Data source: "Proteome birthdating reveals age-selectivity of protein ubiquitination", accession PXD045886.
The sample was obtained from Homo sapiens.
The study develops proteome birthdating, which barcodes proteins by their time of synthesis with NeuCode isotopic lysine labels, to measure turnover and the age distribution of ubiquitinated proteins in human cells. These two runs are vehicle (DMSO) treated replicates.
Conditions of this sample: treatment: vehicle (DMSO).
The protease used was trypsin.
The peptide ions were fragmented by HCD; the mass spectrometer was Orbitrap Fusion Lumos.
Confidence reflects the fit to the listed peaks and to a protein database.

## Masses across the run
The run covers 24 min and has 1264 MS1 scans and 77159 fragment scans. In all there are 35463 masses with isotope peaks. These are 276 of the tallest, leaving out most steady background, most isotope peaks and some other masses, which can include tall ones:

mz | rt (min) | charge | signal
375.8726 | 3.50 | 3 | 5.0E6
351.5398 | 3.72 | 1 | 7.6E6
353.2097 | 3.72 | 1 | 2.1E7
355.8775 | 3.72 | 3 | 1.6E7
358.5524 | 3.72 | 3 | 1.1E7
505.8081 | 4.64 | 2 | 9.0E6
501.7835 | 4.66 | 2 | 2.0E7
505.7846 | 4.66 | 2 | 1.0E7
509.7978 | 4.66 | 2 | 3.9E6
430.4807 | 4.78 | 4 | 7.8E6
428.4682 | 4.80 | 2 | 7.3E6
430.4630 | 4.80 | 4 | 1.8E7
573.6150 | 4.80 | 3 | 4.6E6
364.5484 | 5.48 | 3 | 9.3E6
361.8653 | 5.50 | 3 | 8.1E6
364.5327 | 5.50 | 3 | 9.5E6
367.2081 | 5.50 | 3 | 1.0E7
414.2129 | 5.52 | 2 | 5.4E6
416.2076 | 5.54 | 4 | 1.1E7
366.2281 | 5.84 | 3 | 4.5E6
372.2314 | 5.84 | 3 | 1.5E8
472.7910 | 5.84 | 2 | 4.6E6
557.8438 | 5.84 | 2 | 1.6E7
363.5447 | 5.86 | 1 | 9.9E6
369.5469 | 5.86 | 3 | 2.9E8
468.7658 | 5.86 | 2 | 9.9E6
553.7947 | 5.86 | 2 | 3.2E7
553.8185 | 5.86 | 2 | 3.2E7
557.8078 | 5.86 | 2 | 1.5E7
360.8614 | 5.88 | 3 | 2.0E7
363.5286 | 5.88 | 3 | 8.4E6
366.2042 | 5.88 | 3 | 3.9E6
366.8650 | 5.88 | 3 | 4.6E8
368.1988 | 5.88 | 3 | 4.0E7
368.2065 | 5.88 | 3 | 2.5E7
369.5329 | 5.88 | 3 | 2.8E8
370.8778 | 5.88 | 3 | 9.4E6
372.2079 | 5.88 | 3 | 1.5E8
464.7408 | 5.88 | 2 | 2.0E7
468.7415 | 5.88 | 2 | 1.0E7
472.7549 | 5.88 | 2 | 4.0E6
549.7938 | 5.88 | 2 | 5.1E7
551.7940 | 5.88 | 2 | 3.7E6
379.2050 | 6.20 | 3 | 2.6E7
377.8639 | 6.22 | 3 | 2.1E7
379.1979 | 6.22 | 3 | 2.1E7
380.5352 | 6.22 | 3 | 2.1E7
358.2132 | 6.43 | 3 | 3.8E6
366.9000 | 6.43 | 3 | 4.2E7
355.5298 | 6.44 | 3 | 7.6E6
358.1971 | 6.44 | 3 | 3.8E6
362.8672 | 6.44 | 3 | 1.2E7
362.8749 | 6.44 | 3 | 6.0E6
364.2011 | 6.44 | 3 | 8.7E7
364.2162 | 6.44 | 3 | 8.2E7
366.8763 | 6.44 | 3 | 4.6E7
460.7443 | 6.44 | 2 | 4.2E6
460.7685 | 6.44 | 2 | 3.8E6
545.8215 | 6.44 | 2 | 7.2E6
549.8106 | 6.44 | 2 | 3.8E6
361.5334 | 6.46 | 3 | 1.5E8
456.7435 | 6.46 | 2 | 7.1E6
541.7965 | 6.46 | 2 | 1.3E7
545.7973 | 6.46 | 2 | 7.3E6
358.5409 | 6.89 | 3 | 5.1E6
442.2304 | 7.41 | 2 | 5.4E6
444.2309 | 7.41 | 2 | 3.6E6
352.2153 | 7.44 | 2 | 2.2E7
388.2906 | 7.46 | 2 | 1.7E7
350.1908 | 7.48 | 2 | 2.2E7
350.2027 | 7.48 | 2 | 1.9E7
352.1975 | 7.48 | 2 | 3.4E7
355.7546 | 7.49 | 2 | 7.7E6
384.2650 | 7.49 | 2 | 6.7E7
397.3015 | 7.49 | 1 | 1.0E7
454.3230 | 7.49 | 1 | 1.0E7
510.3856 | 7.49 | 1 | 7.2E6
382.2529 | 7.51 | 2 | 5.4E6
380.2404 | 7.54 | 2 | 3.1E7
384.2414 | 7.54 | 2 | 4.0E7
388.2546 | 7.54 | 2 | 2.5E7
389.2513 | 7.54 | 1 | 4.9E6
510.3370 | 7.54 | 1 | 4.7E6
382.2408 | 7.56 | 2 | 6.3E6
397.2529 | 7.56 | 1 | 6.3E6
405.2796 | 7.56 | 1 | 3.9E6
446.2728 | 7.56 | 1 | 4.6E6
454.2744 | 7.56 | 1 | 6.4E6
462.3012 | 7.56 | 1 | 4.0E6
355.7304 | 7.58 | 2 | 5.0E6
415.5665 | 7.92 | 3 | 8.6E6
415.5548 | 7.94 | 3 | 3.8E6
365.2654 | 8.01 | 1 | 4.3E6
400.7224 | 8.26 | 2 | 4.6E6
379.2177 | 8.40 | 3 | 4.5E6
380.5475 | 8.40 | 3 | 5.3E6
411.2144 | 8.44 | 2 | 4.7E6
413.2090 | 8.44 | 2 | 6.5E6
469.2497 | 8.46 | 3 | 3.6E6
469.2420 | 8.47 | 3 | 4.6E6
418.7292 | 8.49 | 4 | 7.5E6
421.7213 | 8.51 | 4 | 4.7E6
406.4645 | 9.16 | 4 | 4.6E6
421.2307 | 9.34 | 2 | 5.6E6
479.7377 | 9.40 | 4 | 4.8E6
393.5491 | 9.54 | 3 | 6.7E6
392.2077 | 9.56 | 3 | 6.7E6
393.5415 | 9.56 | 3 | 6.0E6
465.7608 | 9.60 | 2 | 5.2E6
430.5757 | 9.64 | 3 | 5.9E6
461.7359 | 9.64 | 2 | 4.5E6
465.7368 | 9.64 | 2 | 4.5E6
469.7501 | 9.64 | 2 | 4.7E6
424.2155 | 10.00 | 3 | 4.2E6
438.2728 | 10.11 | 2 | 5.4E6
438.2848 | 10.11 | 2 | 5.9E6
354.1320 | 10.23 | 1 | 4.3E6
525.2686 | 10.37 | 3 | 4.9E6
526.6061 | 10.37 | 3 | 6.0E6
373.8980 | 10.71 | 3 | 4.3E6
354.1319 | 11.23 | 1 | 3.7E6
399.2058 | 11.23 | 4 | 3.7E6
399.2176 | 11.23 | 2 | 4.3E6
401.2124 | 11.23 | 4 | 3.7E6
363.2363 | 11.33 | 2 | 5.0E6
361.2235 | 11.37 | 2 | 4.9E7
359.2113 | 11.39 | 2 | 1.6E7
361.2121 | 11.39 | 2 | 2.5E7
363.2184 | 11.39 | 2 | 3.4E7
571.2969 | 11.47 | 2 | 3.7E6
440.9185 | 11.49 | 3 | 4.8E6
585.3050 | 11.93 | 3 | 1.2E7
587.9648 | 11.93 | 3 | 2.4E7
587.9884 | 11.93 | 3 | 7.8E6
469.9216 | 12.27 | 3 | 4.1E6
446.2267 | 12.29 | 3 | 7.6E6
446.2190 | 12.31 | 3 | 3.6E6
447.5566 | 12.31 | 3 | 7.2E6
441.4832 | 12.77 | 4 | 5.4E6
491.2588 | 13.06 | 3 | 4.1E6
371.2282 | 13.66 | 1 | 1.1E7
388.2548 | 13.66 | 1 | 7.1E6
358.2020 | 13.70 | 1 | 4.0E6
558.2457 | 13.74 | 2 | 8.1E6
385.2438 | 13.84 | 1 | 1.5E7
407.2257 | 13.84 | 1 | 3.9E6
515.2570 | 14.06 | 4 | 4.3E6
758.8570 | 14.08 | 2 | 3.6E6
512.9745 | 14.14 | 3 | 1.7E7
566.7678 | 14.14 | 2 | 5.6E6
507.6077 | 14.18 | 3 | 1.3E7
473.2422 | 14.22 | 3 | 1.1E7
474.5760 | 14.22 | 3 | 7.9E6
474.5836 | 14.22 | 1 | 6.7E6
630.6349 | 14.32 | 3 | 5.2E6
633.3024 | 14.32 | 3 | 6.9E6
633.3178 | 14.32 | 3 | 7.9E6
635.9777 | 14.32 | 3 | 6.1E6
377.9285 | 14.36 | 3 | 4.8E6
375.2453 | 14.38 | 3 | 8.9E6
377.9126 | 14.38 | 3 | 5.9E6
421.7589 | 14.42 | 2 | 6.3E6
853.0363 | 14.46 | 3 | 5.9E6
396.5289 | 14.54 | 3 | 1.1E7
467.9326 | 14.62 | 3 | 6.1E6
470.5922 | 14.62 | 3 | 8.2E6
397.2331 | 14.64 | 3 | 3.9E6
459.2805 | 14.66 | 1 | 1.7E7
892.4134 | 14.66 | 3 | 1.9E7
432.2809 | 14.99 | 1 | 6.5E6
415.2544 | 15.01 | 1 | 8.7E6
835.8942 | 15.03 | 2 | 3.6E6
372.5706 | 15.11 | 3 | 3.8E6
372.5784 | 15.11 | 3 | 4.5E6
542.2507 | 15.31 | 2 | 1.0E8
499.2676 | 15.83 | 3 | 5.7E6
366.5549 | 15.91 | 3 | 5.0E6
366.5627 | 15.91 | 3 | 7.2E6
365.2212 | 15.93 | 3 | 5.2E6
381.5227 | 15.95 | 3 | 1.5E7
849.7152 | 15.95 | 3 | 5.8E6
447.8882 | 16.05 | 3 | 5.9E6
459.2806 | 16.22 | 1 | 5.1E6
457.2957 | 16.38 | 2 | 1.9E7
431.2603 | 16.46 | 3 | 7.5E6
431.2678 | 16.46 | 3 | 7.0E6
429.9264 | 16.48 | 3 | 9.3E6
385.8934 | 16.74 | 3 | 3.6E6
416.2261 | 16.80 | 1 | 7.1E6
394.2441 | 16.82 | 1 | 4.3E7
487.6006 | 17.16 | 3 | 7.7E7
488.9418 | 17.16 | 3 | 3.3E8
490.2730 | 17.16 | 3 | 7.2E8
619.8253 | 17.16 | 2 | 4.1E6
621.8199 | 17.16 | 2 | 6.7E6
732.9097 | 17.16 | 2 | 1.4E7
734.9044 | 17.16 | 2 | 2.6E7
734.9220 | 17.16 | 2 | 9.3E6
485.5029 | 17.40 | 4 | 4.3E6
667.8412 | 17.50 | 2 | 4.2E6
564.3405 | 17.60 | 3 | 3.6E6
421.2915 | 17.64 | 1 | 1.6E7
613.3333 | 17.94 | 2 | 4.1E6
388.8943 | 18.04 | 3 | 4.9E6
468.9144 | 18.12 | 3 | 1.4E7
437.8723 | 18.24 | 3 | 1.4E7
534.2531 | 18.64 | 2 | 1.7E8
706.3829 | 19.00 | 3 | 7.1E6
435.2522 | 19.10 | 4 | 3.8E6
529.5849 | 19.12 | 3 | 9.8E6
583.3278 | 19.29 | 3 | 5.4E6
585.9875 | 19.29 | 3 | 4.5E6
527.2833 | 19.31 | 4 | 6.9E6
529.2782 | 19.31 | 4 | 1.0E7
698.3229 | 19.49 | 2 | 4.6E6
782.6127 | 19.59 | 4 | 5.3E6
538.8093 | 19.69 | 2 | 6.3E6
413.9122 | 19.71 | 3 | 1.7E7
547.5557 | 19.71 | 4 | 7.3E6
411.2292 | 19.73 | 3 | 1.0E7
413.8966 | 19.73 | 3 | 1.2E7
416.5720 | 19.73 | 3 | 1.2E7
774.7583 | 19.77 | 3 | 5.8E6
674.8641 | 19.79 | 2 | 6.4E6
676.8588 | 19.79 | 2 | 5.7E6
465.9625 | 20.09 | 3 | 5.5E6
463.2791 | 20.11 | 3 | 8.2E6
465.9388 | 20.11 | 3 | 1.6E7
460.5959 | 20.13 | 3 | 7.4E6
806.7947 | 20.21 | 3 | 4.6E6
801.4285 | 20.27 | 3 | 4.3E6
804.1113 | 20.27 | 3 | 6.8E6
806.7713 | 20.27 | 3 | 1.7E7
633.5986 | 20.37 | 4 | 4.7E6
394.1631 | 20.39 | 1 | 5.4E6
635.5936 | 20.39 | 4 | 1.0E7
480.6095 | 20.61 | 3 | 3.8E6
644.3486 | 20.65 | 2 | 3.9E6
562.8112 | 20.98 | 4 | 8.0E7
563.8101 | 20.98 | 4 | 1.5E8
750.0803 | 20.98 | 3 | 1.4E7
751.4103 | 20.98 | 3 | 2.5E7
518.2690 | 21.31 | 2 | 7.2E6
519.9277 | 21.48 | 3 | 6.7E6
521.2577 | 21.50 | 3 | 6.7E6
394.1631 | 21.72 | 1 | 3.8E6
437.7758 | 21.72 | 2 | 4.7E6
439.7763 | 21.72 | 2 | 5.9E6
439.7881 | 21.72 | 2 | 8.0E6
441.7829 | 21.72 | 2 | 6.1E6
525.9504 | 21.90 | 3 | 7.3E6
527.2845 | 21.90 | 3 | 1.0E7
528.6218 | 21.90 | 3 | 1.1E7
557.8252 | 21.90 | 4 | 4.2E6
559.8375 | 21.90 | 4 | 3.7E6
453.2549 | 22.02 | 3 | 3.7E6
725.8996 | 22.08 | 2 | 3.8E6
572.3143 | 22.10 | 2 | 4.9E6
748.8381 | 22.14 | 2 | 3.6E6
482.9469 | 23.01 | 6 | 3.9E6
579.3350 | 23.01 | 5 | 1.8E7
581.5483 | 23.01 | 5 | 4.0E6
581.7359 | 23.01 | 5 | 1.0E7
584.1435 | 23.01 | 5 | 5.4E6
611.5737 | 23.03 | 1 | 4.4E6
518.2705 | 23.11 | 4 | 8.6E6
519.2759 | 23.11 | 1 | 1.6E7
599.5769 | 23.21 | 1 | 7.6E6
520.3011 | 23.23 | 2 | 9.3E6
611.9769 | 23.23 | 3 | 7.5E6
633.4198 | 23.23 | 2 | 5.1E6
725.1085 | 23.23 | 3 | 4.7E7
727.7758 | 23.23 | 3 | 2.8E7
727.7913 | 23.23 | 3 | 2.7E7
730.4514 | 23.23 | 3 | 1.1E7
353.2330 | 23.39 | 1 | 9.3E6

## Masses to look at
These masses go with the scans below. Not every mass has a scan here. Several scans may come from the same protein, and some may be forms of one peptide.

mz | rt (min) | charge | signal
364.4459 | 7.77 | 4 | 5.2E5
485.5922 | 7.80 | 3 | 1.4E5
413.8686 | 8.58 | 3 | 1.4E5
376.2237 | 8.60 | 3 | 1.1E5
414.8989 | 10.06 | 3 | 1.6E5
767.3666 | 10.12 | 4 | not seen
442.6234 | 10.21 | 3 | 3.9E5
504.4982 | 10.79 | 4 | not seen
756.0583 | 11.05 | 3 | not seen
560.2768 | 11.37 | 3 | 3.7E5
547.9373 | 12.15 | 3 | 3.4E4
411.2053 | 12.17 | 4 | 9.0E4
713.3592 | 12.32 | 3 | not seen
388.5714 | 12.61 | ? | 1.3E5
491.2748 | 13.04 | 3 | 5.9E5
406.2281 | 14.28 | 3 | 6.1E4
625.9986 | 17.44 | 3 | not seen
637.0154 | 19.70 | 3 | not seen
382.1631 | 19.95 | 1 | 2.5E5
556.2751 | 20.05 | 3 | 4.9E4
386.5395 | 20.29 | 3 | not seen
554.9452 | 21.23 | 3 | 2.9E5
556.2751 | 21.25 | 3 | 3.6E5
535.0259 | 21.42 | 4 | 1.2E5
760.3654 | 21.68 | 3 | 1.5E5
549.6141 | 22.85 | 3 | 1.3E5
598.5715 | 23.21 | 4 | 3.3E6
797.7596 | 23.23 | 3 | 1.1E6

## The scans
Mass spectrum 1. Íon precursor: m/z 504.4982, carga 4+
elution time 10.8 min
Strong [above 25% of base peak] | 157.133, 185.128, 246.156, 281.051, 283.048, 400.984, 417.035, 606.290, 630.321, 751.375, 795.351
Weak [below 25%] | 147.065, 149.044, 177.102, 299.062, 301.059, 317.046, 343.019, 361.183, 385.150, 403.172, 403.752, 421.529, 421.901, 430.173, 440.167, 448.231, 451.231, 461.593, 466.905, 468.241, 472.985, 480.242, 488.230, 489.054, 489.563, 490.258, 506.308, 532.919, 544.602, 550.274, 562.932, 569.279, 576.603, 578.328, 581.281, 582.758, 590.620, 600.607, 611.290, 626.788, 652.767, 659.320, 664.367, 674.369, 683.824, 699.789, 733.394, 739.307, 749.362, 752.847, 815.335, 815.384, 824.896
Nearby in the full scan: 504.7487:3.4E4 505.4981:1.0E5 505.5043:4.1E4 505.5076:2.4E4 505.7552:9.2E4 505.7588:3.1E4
Candidate: AIEGFNQSSHQK(gg)NVDAR
ID confidence: good
From: UDP-N-acetylhexosamine pyrophosphorylase (UAP1, Q16222)
Peak annotations:
157.13	a2
185.13	b2
246.16	y2
361.18	y3
683.82	y11-NH3^2
749.36	y12^2

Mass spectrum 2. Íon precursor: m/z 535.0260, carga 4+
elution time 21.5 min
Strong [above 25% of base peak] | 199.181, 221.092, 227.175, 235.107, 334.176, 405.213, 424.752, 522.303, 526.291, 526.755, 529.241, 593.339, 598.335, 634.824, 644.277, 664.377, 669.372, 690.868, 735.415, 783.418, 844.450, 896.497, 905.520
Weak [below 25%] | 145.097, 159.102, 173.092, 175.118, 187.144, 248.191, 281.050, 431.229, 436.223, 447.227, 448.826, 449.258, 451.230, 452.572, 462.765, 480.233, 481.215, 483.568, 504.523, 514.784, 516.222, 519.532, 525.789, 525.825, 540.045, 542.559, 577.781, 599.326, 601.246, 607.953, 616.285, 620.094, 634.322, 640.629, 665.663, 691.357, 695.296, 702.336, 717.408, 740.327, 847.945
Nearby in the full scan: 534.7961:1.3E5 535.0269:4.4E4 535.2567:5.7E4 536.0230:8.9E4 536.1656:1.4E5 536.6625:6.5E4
Candidate: HATGNYIIIMDADLSHHPK(+4)
ID confidence: tentative
From: Dolichol-phosphate mannosyltransferase subunit 1 (DPM1, O60762), if the peptide is right
Peak annotations:
248.19	y2
481.22	b5
522.30	y4
577.78	y10^2
616.29	a6
634.32	y11^2
644.28	b6
690.87	y12^2
740.33	b7-NH3

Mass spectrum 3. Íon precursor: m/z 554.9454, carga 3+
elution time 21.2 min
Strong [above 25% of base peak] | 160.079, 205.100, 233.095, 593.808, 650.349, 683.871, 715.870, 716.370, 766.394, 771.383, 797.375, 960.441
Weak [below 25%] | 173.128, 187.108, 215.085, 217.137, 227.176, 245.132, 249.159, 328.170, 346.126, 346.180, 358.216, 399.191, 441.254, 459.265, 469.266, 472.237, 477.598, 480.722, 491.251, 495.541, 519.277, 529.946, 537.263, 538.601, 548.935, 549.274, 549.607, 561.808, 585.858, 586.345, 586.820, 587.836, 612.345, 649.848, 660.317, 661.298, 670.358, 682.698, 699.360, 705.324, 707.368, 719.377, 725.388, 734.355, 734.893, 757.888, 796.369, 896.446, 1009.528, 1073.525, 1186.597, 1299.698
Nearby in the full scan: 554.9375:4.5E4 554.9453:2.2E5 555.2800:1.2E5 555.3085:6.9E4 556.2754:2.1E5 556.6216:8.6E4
Candidate: MTMLLLYHSTM(ox)SSK(+4)
ID confidence: firm
From: Nuclear mitotic apparatus protein 1 (NUMA1, Q14980)
Peak annotations:
205.10	a2
215.09	b2-H2O
217.14	int. ML-CO
227.18	int. LL
233.10	b2
245.13	int. ML
328.17	int. TML-H2O
346.13	b3-H2O
346.18	int. TML
358.22	int. MLL
399.19	y7^2
459.27	int. TMLL
472.24	y4
480.72	y8^2
537.26	y9^2
549.27	prec-NH3^3
549.61	prec-NH3^3 13C
561.81	y10-CH4SO^2
593.81	y10^2
650.35	y11^2
660.32	y6
683.87	y12-CH4SO^2
715.87	y12^2
716.37	y12^2 13C
766.39	y13^2
797.38	y7
896.45	y8-CH4SO
960.44	y8
1009.53	y9-CH4SO
1073.53	y9
1186.60	y10
1299.70	y11

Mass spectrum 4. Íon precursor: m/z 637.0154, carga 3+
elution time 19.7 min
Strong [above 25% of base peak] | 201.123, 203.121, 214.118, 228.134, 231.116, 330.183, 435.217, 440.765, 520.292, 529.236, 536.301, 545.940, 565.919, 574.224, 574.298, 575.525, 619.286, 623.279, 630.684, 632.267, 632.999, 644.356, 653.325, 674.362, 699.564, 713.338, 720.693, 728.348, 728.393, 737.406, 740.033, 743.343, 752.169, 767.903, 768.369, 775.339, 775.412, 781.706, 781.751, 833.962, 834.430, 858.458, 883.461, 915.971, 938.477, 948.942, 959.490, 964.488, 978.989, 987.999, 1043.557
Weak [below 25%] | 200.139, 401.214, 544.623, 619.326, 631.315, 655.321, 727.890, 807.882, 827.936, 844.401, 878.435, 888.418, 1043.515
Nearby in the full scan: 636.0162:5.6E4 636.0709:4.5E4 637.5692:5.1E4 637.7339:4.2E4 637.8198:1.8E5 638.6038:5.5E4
Candidate: unassigned

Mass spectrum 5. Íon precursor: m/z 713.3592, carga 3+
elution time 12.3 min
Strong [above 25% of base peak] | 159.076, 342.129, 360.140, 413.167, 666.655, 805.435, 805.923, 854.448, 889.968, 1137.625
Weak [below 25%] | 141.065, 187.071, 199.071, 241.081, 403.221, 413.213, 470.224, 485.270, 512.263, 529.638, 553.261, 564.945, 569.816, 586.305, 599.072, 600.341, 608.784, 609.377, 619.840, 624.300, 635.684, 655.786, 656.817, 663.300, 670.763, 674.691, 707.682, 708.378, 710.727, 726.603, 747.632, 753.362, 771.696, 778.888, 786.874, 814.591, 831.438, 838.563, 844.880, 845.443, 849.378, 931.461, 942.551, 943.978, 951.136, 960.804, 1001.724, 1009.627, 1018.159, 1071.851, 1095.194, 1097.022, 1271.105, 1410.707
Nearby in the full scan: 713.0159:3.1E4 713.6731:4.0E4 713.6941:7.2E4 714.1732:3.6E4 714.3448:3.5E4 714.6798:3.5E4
Candidate: (ac)-SETAPAETATPAPVEKSPAK(gg)
ID confidence: good
From: Histone H1.5 (H1-5, P16401)
Peak annotations:
241.08	b2-H2O
342.13	b3-H2O
360.14	b3
413.17	b4-H2O
470.22	int. PAETA
485.27	y8^2
619.84	y11^2
707.68	prec-NH3^3
805.92	y15^2
845.44	y16-H2O^2
854.45	y16^2
889.97	y17^2
1137.63	y10

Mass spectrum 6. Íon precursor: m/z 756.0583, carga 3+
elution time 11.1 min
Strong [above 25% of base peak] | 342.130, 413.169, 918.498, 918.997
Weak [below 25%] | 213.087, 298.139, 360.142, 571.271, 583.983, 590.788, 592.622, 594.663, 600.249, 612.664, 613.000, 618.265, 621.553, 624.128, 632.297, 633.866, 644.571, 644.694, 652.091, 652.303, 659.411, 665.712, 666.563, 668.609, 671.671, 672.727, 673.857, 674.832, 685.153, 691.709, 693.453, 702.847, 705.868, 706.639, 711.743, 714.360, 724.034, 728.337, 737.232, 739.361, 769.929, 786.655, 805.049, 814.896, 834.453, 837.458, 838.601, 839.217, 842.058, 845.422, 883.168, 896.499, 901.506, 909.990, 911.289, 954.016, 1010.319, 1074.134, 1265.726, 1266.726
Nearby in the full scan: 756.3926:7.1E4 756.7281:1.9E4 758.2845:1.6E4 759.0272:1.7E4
Compared with scan 5, the neutral mass is about 128.10 Da heavier. Shared peaks include that scan's b3. Shifted by that mass, divided by the ion's charge: scan 5's y10 to 1265.73 (y11 here), y16^2 to 918.50 (y17^2 here), y17^2 to 954.02 (y18^2 here).
Candidate: (ac)-SETAPAETATPAPVEKSPAK(gg)K
ID confidence: tentative
Runners-up: (ac)-SETAPAETATPAPVEK(gg)SPAKK (speculative); (ac)-SETAPAETATPAPVEKSPAKK(gg) (speculative)
From: Histone H1.5 (H1-5, P16401)
Peak annotations under the best match:
298.14	int. PAE
342.13	b3-H2O
360.14	b3
413.17	b4-H2O
571.27	int. PAETAT
769.93	y14^2
834.45	y15^2
901.51	y7
909.99	y17-NH3^2
918.50	y17^2
919.00	y17^2 13C
954.02	y18^2
1265.73	y11
1266.73	y11 13C

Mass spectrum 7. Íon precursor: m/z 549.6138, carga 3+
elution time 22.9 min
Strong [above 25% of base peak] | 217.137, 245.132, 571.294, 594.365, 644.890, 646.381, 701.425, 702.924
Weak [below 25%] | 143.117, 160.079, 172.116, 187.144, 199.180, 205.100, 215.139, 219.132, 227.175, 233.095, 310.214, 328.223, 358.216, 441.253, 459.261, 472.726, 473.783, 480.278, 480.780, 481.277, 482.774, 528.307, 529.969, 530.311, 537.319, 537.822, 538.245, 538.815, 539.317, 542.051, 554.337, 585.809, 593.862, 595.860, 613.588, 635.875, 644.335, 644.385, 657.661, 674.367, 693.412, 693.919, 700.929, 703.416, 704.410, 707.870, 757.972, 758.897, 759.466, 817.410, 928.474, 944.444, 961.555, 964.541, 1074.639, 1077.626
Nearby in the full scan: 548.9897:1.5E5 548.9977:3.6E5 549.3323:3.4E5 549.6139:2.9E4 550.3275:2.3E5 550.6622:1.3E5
Candidate: no peptide assigned

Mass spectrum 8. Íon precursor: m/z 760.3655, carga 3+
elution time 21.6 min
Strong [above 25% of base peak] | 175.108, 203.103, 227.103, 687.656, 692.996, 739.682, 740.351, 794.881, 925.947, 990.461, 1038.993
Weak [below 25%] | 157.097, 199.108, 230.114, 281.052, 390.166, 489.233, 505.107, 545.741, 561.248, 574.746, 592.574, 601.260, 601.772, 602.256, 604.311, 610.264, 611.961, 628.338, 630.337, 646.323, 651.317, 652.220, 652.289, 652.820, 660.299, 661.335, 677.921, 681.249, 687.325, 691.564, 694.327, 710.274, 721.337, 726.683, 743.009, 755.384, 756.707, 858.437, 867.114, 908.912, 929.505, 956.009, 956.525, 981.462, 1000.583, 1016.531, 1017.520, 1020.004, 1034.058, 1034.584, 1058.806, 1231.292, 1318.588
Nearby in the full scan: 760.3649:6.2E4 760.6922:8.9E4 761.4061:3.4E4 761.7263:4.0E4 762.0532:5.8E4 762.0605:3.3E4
Candidate: TTPEYVFHC(cam)QSAVMSATFAK(+4)
ID confidence: good
From: Cytoplasmic dynein 1 intermediate chain 2 (DYNC1I2, Q13409)
Peak annotations:
175.11	a2
203.10	b2
390.17	int. PEY
489.23	int. PEYV
652.82	y12^2
693.00	y18^3
726.68	y19^3
794.88	y14^2
925.95	y16^2
929.51	y9
981.46	y17-H2O^2
990.46	y17^2
1016.53	y10
1038.99	y18^2

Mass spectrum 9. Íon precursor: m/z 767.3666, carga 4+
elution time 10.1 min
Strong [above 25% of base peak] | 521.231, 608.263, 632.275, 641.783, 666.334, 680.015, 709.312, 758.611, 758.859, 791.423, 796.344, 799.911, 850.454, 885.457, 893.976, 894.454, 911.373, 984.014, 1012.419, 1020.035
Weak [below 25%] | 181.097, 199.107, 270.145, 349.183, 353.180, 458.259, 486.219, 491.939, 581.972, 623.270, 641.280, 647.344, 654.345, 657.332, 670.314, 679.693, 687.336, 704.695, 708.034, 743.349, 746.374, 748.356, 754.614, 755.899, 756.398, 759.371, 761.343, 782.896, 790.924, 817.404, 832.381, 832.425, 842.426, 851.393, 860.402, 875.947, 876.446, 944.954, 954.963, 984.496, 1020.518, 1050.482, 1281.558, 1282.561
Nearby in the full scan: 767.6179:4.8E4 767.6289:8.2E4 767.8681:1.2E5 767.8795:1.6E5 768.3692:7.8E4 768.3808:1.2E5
Candidate: none found

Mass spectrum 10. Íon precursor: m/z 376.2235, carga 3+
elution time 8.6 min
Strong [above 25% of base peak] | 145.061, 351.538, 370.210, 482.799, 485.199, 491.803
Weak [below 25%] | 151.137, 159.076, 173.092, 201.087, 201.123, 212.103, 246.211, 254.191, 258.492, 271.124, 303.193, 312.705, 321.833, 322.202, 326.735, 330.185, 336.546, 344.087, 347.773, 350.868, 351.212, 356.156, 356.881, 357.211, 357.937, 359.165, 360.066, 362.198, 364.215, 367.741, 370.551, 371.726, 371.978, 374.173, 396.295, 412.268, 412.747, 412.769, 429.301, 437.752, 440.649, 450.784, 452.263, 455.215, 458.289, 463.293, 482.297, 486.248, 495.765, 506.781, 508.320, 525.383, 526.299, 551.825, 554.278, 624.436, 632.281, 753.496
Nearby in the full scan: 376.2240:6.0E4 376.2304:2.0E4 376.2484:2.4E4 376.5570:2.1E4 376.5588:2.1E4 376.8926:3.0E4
Candidate: GSGTAEVELK(+4)K(+4)
ID confidence: firm
From: Pyruvate kinase PKM (PKM, P14618)
Peak annotations:
145.06	b2
151.14	y1
254.19	y4-H2O^2
356.16	b5-H2O
370.55	prec-NH3^3
412.77	y7^2
463.29	y8^2
482.80	y9-H2O^2
485.20	b6-H2O
491.80	y9^2
525.38	y4
753.50	y6

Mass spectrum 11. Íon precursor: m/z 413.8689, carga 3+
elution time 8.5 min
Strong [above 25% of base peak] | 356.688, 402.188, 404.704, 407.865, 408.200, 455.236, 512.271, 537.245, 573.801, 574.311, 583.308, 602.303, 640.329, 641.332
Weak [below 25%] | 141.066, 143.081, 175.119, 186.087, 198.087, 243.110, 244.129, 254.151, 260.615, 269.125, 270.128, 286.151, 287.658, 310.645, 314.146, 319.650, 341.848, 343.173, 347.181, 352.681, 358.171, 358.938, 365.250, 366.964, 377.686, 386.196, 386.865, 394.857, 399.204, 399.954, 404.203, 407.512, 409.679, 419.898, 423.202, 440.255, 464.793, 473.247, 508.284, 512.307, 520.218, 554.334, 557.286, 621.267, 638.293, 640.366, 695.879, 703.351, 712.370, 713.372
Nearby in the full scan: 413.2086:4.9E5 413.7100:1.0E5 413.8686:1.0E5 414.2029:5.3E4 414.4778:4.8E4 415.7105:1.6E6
Candidate: RPGSGFTNTM(ox)R
ID confidence: firm
From: Pyruvate kinase PKM (PKM, P14618)
Peak annotations:
175.12	y1
260.62	y4-NH3^2
269.13	y4^2
310.65	y5-H2O^2
319.65	y5^2
343.17	b7-H2O^2
407.87	prec-H2O^3
408.20	prec-H2O^3 13C
423.20	y3
455.24	b5
473.25	y4-CH4SO
520.22	y4-NH3
537.25	y4
574.31	a6
602.30	b6
621.27	y5-NH3
638.29	y5
703.35	b7

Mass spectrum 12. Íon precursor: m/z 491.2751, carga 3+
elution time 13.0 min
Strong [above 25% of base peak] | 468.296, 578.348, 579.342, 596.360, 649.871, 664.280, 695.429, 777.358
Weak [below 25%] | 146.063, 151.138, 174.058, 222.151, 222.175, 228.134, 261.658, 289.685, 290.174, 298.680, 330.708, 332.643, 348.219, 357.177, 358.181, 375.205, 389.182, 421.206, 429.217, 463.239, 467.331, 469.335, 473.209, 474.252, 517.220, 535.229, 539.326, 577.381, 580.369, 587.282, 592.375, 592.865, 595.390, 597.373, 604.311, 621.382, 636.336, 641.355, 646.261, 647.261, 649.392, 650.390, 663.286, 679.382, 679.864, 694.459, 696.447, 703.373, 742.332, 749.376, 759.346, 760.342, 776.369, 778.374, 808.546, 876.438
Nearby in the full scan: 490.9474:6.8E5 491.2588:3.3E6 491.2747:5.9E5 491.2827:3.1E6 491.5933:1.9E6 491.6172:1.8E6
Candidate: unassigned

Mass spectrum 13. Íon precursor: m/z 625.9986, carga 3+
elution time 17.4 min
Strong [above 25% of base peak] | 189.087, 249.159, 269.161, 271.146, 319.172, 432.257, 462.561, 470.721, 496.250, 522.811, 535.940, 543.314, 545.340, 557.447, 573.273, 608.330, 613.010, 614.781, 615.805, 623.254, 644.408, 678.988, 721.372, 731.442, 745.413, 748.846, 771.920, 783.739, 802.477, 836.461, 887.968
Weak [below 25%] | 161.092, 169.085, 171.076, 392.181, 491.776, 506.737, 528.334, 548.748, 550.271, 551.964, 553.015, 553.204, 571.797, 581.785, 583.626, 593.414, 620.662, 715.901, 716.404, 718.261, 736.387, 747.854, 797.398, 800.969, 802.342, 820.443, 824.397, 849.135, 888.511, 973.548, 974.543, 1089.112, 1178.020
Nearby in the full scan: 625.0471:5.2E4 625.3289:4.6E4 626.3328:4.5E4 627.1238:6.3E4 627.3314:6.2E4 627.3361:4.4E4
Candidate: TSQETADVK(gg)ASVLLGSR
ID confidence: firm
From: Nuclear pore complex protein Nup93 (NUP93, Q8N1F7)
Peak annotations:
161.09	a2
171.08	b2-H2O
189.09	b2
319.17	y3
432.26	y4
522.81	y9^2
545.34	y5
573.27	b10^2
644.41	y6
715.90	y13^2
716.40	y13^2 13C
731.44	y7
802.48	y8
887.97	y16^2

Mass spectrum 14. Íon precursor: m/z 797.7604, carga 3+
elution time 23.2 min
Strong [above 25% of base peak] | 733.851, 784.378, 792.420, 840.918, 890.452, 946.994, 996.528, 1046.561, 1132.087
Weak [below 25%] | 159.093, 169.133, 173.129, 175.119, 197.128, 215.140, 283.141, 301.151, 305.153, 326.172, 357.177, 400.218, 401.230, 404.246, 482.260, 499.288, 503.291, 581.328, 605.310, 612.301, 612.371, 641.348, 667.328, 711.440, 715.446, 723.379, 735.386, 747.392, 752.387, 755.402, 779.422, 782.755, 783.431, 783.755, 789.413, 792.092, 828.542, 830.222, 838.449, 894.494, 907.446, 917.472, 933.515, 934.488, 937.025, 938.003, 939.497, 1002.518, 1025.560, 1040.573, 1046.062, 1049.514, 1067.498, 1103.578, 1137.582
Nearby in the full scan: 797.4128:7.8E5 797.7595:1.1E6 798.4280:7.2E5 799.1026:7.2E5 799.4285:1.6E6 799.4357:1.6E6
Candidate: KGDVVIVLTGWRPGSGFTNTMR
ID confidence: firm
From: Pyruvate kinase PKM (PKM, P14618)
Peak annotations:
159.09	imm(W)
175.12	y1
197.13	int. LT-H2O
215.14	int. LT
283.14	b3-H2O
301.15	b3
400.22	b4
482.26	b5-NH3
499.29	b5
612.30	y11^2
612.37	b6
711.44	b7
733.85	y13^2
784.38	y14^2
840.92	y15^2
890.45	y16^2
946.99	y17^2
996.53	y18^2
1046.06	y19^2
1046.56	y19^2 13C
1067.50	y10
1103.58	y20^2
1132.09	y21^2

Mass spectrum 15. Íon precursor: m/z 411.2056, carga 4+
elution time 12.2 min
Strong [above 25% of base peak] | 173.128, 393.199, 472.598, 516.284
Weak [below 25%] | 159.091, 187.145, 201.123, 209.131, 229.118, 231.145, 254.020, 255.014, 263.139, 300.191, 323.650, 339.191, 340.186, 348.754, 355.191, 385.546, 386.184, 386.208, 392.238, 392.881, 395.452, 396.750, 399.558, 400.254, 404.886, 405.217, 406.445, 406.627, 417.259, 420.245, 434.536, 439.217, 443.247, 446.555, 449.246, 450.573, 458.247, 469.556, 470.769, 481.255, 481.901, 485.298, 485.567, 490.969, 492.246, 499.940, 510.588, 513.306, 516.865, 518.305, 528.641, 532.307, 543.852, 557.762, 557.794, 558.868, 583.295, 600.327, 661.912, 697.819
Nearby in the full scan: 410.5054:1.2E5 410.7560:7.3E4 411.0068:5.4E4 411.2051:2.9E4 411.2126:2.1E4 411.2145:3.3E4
Candidate: IDRFGEDAGYTK(gg)R
ID confidence: good
From: Ubiquitin thioesterase OTU1 (YOD1, Q5VVQ6)
Peak annotations:
201.12	a2
209.13	y2^2
229.12	b2
405.22	y6^2
417.26	y2
518.31	y3

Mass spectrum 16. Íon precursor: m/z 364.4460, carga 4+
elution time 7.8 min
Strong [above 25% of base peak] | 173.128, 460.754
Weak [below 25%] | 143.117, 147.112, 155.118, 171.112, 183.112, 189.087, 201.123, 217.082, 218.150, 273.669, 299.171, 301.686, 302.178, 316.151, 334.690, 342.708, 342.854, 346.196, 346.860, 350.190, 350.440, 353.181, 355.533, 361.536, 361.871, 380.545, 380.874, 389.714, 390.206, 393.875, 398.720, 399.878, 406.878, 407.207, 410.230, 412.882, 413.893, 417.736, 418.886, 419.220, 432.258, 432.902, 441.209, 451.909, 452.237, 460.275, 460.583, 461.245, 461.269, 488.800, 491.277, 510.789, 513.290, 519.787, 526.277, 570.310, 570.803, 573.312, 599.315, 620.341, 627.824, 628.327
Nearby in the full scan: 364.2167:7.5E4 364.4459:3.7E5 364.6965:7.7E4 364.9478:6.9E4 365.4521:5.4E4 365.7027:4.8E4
Candidate: TVDTK(gg)QAHELAK
ID confidence: firm
From: GTPase NRas (NRAS, P01111)
Peak annotations:
147.11	y1
173.13	a2
183.11	b2-H2O
201.12	b2
218.15	y2
299.17	y5^2
316.15	b3
334.69	y6^2
346.86	y8^3
380.55	y9^3
389.71	y7-H2O^2
390.21	y7-NH3^2
398.72	y7^2
418.89	y10^3
419.22	y10^3 13C
451.91	y11^3
460.28	y4
510.79	y8-H2O^2
519.79	y8^2
570.31	y9^2
627.82	y10^2
628.33	y10^2 13C

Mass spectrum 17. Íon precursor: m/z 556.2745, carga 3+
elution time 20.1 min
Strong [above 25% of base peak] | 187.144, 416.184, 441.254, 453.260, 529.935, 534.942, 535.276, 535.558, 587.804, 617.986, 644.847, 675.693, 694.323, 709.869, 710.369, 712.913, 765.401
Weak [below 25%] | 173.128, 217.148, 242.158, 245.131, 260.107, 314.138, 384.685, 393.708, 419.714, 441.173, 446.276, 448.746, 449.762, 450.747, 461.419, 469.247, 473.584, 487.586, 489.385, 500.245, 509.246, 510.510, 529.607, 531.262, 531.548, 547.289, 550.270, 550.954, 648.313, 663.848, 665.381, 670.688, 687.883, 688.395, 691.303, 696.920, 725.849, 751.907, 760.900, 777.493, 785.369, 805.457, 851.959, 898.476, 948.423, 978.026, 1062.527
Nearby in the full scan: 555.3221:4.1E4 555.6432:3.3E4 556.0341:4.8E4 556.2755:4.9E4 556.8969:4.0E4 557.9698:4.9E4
Candidate: M(ox)TMLLLYHSTMSSK(+8)
ID confidence: tentative
Runners-up: MTM(ox)LLLYHSTMSSK(+8) (speculative)
From: Nuclear mitotic apparatus protein 1 (NUMA1, Q14980), if the peptide is right
Peak annotations under the best match:
242.16	y2
531.26	y9^2
534.94	prec-CH4SO^3
535.28	prec-CH4SO^3 13C
550.27	prec-H2O^3
587.80	y10^2
648.31	y6
709.87	y12^2
785.37	y7
948.42	y8

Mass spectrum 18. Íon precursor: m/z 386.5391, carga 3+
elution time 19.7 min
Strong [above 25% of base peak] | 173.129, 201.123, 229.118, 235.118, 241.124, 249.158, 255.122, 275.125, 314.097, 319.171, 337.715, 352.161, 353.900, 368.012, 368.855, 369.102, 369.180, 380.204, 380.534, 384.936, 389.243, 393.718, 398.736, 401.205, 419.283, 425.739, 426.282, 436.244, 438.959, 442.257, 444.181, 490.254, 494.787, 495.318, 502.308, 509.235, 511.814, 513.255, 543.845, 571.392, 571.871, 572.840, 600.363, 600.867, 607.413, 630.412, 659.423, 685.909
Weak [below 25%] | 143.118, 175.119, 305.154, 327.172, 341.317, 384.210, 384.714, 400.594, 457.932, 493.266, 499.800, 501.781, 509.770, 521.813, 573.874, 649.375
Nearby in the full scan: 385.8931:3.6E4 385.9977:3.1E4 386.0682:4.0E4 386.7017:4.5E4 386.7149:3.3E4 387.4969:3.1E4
Candidate: unknown

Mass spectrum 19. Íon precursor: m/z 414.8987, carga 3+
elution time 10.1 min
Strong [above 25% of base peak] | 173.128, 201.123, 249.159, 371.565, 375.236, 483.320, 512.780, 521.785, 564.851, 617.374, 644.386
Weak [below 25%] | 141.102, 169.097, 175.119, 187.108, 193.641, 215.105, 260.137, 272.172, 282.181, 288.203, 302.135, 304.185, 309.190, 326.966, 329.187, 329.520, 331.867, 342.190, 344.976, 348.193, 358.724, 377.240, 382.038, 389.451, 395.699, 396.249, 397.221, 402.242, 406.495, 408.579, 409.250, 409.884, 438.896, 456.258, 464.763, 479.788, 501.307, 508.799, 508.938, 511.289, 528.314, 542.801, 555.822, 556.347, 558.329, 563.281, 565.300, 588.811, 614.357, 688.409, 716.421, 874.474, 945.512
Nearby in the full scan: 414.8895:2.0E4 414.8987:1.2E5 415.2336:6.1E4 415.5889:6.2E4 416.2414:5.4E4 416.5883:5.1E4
Candidate: LSPATENK(gg)LR
ID confidence: firm
From: Nuclear pore complex protein Nup93 (NUP93, Q8N1F7)
Peak annotations:
173.13	a2
175.12	y1
201.12	b2
288.20	y2
302.14	int. ATE
348.19	y8^3
512.78	y8-H2O^2
521.79	y8^2
565.30	y9^2
644.39	y4
874.47	y6
945.51	y7

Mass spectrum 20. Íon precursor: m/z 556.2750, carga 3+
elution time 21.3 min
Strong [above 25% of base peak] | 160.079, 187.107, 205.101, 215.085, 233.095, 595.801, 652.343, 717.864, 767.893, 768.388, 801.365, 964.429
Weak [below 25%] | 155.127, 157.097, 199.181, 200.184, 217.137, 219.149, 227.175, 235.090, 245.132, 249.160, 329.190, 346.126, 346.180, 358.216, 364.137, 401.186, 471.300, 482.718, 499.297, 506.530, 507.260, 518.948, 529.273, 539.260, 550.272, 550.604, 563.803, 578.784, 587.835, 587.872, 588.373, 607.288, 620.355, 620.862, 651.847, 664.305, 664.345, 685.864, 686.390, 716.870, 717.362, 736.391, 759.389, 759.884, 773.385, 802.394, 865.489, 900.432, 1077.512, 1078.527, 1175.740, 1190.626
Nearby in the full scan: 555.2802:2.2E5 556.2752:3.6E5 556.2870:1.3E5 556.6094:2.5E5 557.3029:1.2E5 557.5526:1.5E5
Compared with scan 3, the neutral mass is about 3.99 Da heavier. Recurring here: that scan's b2. Shifted by that mass, divided by the ion's charge: scan 3's y6 to 664.31, y7 to 801.37, y7^2 to 401.19, y8 to 964.43, y8^2 to 482.72.
Candidate: MTMLLLYHSTM(ox)SSK(+8)
ID confidence: firm
From: Nuclear mitotic apparatus protein 1 (NUMA1, Q14980)
Peak annotations:
155.13	y1
199.18	int. LL-CO
205.10	a2
215.09	b2-H2O
217.14	int. ML-CO
227.18	int. LL
233.10	b2
245.13	int. ML
329.19	y3
346.13	b3-H2O
346.18	int. TML
358.22	int. MLL
364.14	b3
401.19	y7^2
471.30	int. MLLL
482.72	y8^2
507.26	y9-CH4SO^2
539.26	y9^2
550.27	prec-H2O^3
550.60	prec-NH3^3
563.80	y10-CH4SO^2
595.80	y10^2
652.34	y11^2
664.31	y6
685.86	y12-CH4SO^2
717.86	y12^2
736.39	y13-CH4SO^2
759.39	y13-H2O^2
768.39	y13^2
801.37	y7
900.43	y8-CH4SO
964.43	y8
1077.51	y9

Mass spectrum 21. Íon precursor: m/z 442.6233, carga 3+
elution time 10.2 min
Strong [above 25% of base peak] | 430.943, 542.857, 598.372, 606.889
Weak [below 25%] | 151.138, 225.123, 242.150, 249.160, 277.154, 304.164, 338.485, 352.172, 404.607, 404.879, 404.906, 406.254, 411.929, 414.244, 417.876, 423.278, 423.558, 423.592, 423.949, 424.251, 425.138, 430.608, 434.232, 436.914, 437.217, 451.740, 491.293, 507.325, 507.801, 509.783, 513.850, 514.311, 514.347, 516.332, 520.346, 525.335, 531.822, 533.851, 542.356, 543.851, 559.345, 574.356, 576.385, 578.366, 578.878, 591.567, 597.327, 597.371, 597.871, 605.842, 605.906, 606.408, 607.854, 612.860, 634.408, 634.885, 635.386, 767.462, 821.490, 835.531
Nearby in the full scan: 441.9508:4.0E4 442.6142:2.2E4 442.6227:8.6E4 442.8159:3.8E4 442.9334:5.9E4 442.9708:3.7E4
Candidate: no reliable match

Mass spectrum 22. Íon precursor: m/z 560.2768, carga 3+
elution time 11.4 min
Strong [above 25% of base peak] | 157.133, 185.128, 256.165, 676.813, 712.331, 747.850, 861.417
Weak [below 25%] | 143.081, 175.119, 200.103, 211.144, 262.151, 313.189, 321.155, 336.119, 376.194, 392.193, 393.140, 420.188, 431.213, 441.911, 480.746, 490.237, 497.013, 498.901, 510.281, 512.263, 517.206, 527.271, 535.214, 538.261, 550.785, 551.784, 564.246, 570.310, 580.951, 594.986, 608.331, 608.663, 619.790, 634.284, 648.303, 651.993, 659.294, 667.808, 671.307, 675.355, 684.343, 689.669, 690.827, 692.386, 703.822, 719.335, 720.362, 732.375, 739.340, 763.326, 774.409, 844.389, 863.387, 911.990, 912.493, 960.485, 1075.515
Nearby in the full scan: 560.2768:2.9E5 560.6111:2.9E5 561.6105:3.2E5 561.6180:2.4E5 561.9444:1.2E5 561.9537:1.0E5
Candidate: ALAAGGYDVEK(gg)NNSR
ID confidence: firm
From: Histone H1.5 (H1-5, P16401)
Peak annotations:
143.08	int. AA
157.13	a2
175.12	y1
185.13	b2
200.10	int. AAG
256.17	b3
262.15	y2
313.19	int. LAAG
336.12	int. GYD
376.19	y3
393.14	int. GGYD
431.21	y6^2
480.75	y7^2
490.24	y4
498.90	y13^3
538.26	y8^2
619.79	y9^2
648.30	y10^2
667.81	y11-H2O^2
676.81	y11^2
703.82	y12-NH3^2
712.33	y12^2
719.34	b8
732.38	y5
739.34	y13-NH3^2
747.85	y13^2
844.39	y6-NH3
861.42	y6
960.49	y7
1075.52	y8

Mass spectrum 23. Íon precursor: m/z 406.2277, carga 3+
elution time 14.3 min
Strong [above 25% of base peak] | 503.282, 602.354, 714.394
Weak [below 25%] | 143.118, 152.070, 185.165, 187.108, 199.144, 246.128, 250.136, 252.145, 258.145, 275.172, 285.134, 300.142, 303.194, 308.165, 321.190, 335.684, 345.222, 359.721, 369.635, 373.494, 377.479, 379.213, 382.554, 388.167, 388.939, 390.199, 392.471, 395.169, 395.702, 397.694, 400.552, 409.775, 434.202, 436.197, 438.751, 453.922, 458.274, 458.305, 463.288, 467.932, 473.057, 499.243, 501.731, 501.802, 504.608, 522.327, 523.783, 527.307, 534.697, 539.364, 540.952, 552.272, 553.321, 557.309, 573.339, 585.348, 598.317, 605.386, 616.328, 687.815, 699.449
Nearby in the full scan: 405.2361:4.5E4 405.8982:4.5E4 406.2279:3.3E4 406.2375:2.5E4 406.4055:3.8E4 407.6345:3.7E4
Candidate: VK(gg)SWVIDQK
ID confidence: good
From: Obg-like ATPase 1 (OLA1, Q9NTK5)
Peak annotations:
252.15	y4^2
258.15	y2-NH3
275.17	y2
308.17	b4^2
390.20	y3
400.55	prec-NH3^3
503.28	y4
602.35	y5
714.39	b5

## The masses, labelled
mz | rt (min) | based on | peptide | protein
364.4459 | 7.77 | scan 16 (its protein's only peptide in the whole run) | TVDTK(gg)QAHELAK | NRAS (rests on one peptide)
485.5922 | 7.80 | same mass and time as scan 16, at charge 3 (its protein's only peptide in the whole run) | TVDTK(gg)QAHELAK | NRAS (rests on one peptide)
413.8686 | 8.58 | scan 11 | RPGSGFTNTM(ox)R | PKM
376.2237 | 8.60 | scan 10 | GSGTAEVELK(+4)K(+4) | PKM
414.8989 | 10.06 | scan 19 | LSPATENK(gg)LR | NUP93
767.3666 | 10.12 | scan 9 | no label | -
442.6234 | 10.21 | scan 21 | no label | -
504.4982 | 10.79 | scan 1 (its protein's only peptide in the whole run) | AIEGFNQSSHQK(gg)NVDAR | UAP1 (rests on one peptide)
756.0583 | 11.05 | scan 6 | (ac)-SETAPAETATPAPVEKSPAK(gg)K (site uncertain) | H1-5
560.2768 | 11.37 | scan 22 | ALAAGGYDVEK(gg)NNSR | H1-5
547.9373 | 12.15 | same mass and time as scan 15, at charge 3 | IDRFGEDAGYTK(gg)R | YOD1
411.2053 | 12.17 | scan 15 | IDRFGEDAGYTK(gg)R | YOD1
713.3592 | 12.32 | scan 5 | (ac)-SETAPAETATPAPVEKSPAK(gg) | H1-5
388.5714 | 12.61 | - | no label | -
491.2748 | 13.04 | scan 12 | no label | -
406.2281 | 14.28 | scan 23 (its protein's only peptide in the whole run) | VK(gg)SWVIDQK | OLA1 (rests on one peptide)
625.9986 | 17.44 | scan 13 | TSQETADVK(gg)ASVLLGSR | NUP93
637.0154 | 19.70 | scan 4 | no label | -
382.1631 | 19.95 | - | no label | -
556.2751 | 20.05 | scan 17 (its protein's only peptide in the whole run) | M(ox)TMLLLYHSTMSSK(+8) (uncertain) | NUMA1, if the peptide is right (rests on one peptide)
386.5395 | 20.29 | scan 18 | no label | -
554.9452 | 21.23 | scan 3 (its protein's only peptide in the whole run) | MTMLLLYHSTM(ox)SSK(+4) | NUMA1 (rests on one peptide)
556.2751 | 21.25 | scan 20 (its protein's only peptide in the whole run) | MTMLLLYHSTM(ox)SSK(+8) | NUMA1 (rests on one peptide)
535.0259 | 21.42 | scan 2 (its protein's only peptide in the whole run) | HATGNYIIIMDADLSHHPK(+4) (uncertain) | DPM1, if the peptide is right (rests on one peptide)
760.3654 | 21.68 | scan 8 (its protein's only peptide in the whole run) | TTPEYVFHC(cam)QSAVMSATFAK(+4) | DYNC1I2 (rests on one peptide)
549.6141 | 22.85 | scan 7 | no label | -
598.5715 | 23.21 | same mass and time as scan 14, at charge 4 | KGDVVIVLTGWRPGSGFTNTMR | PKM
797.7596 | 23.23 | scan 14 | KGDVVIVLTGWRPGSGFTNTMR | PKM

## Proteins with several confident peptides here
- Scans 5, 6 and 22: 3 peptides of Histone H1.5 (H1-5, P16401). These scans cover residues 2-22 and 68-82 of its 226 residues.
- Scans 10, 11 and 14: 3 peptides of Pyruvate kinase PKM (PKM, P14618). These scans cover residues 126-136 and 505-526 of its 531 residues.
- Scans 13 and 19: 2 peptides of Nuclear pore complex protein Nup93 (NUP93, Q8N1F7). These scans cover residues 51-67 and 363-372 of its 819 residues.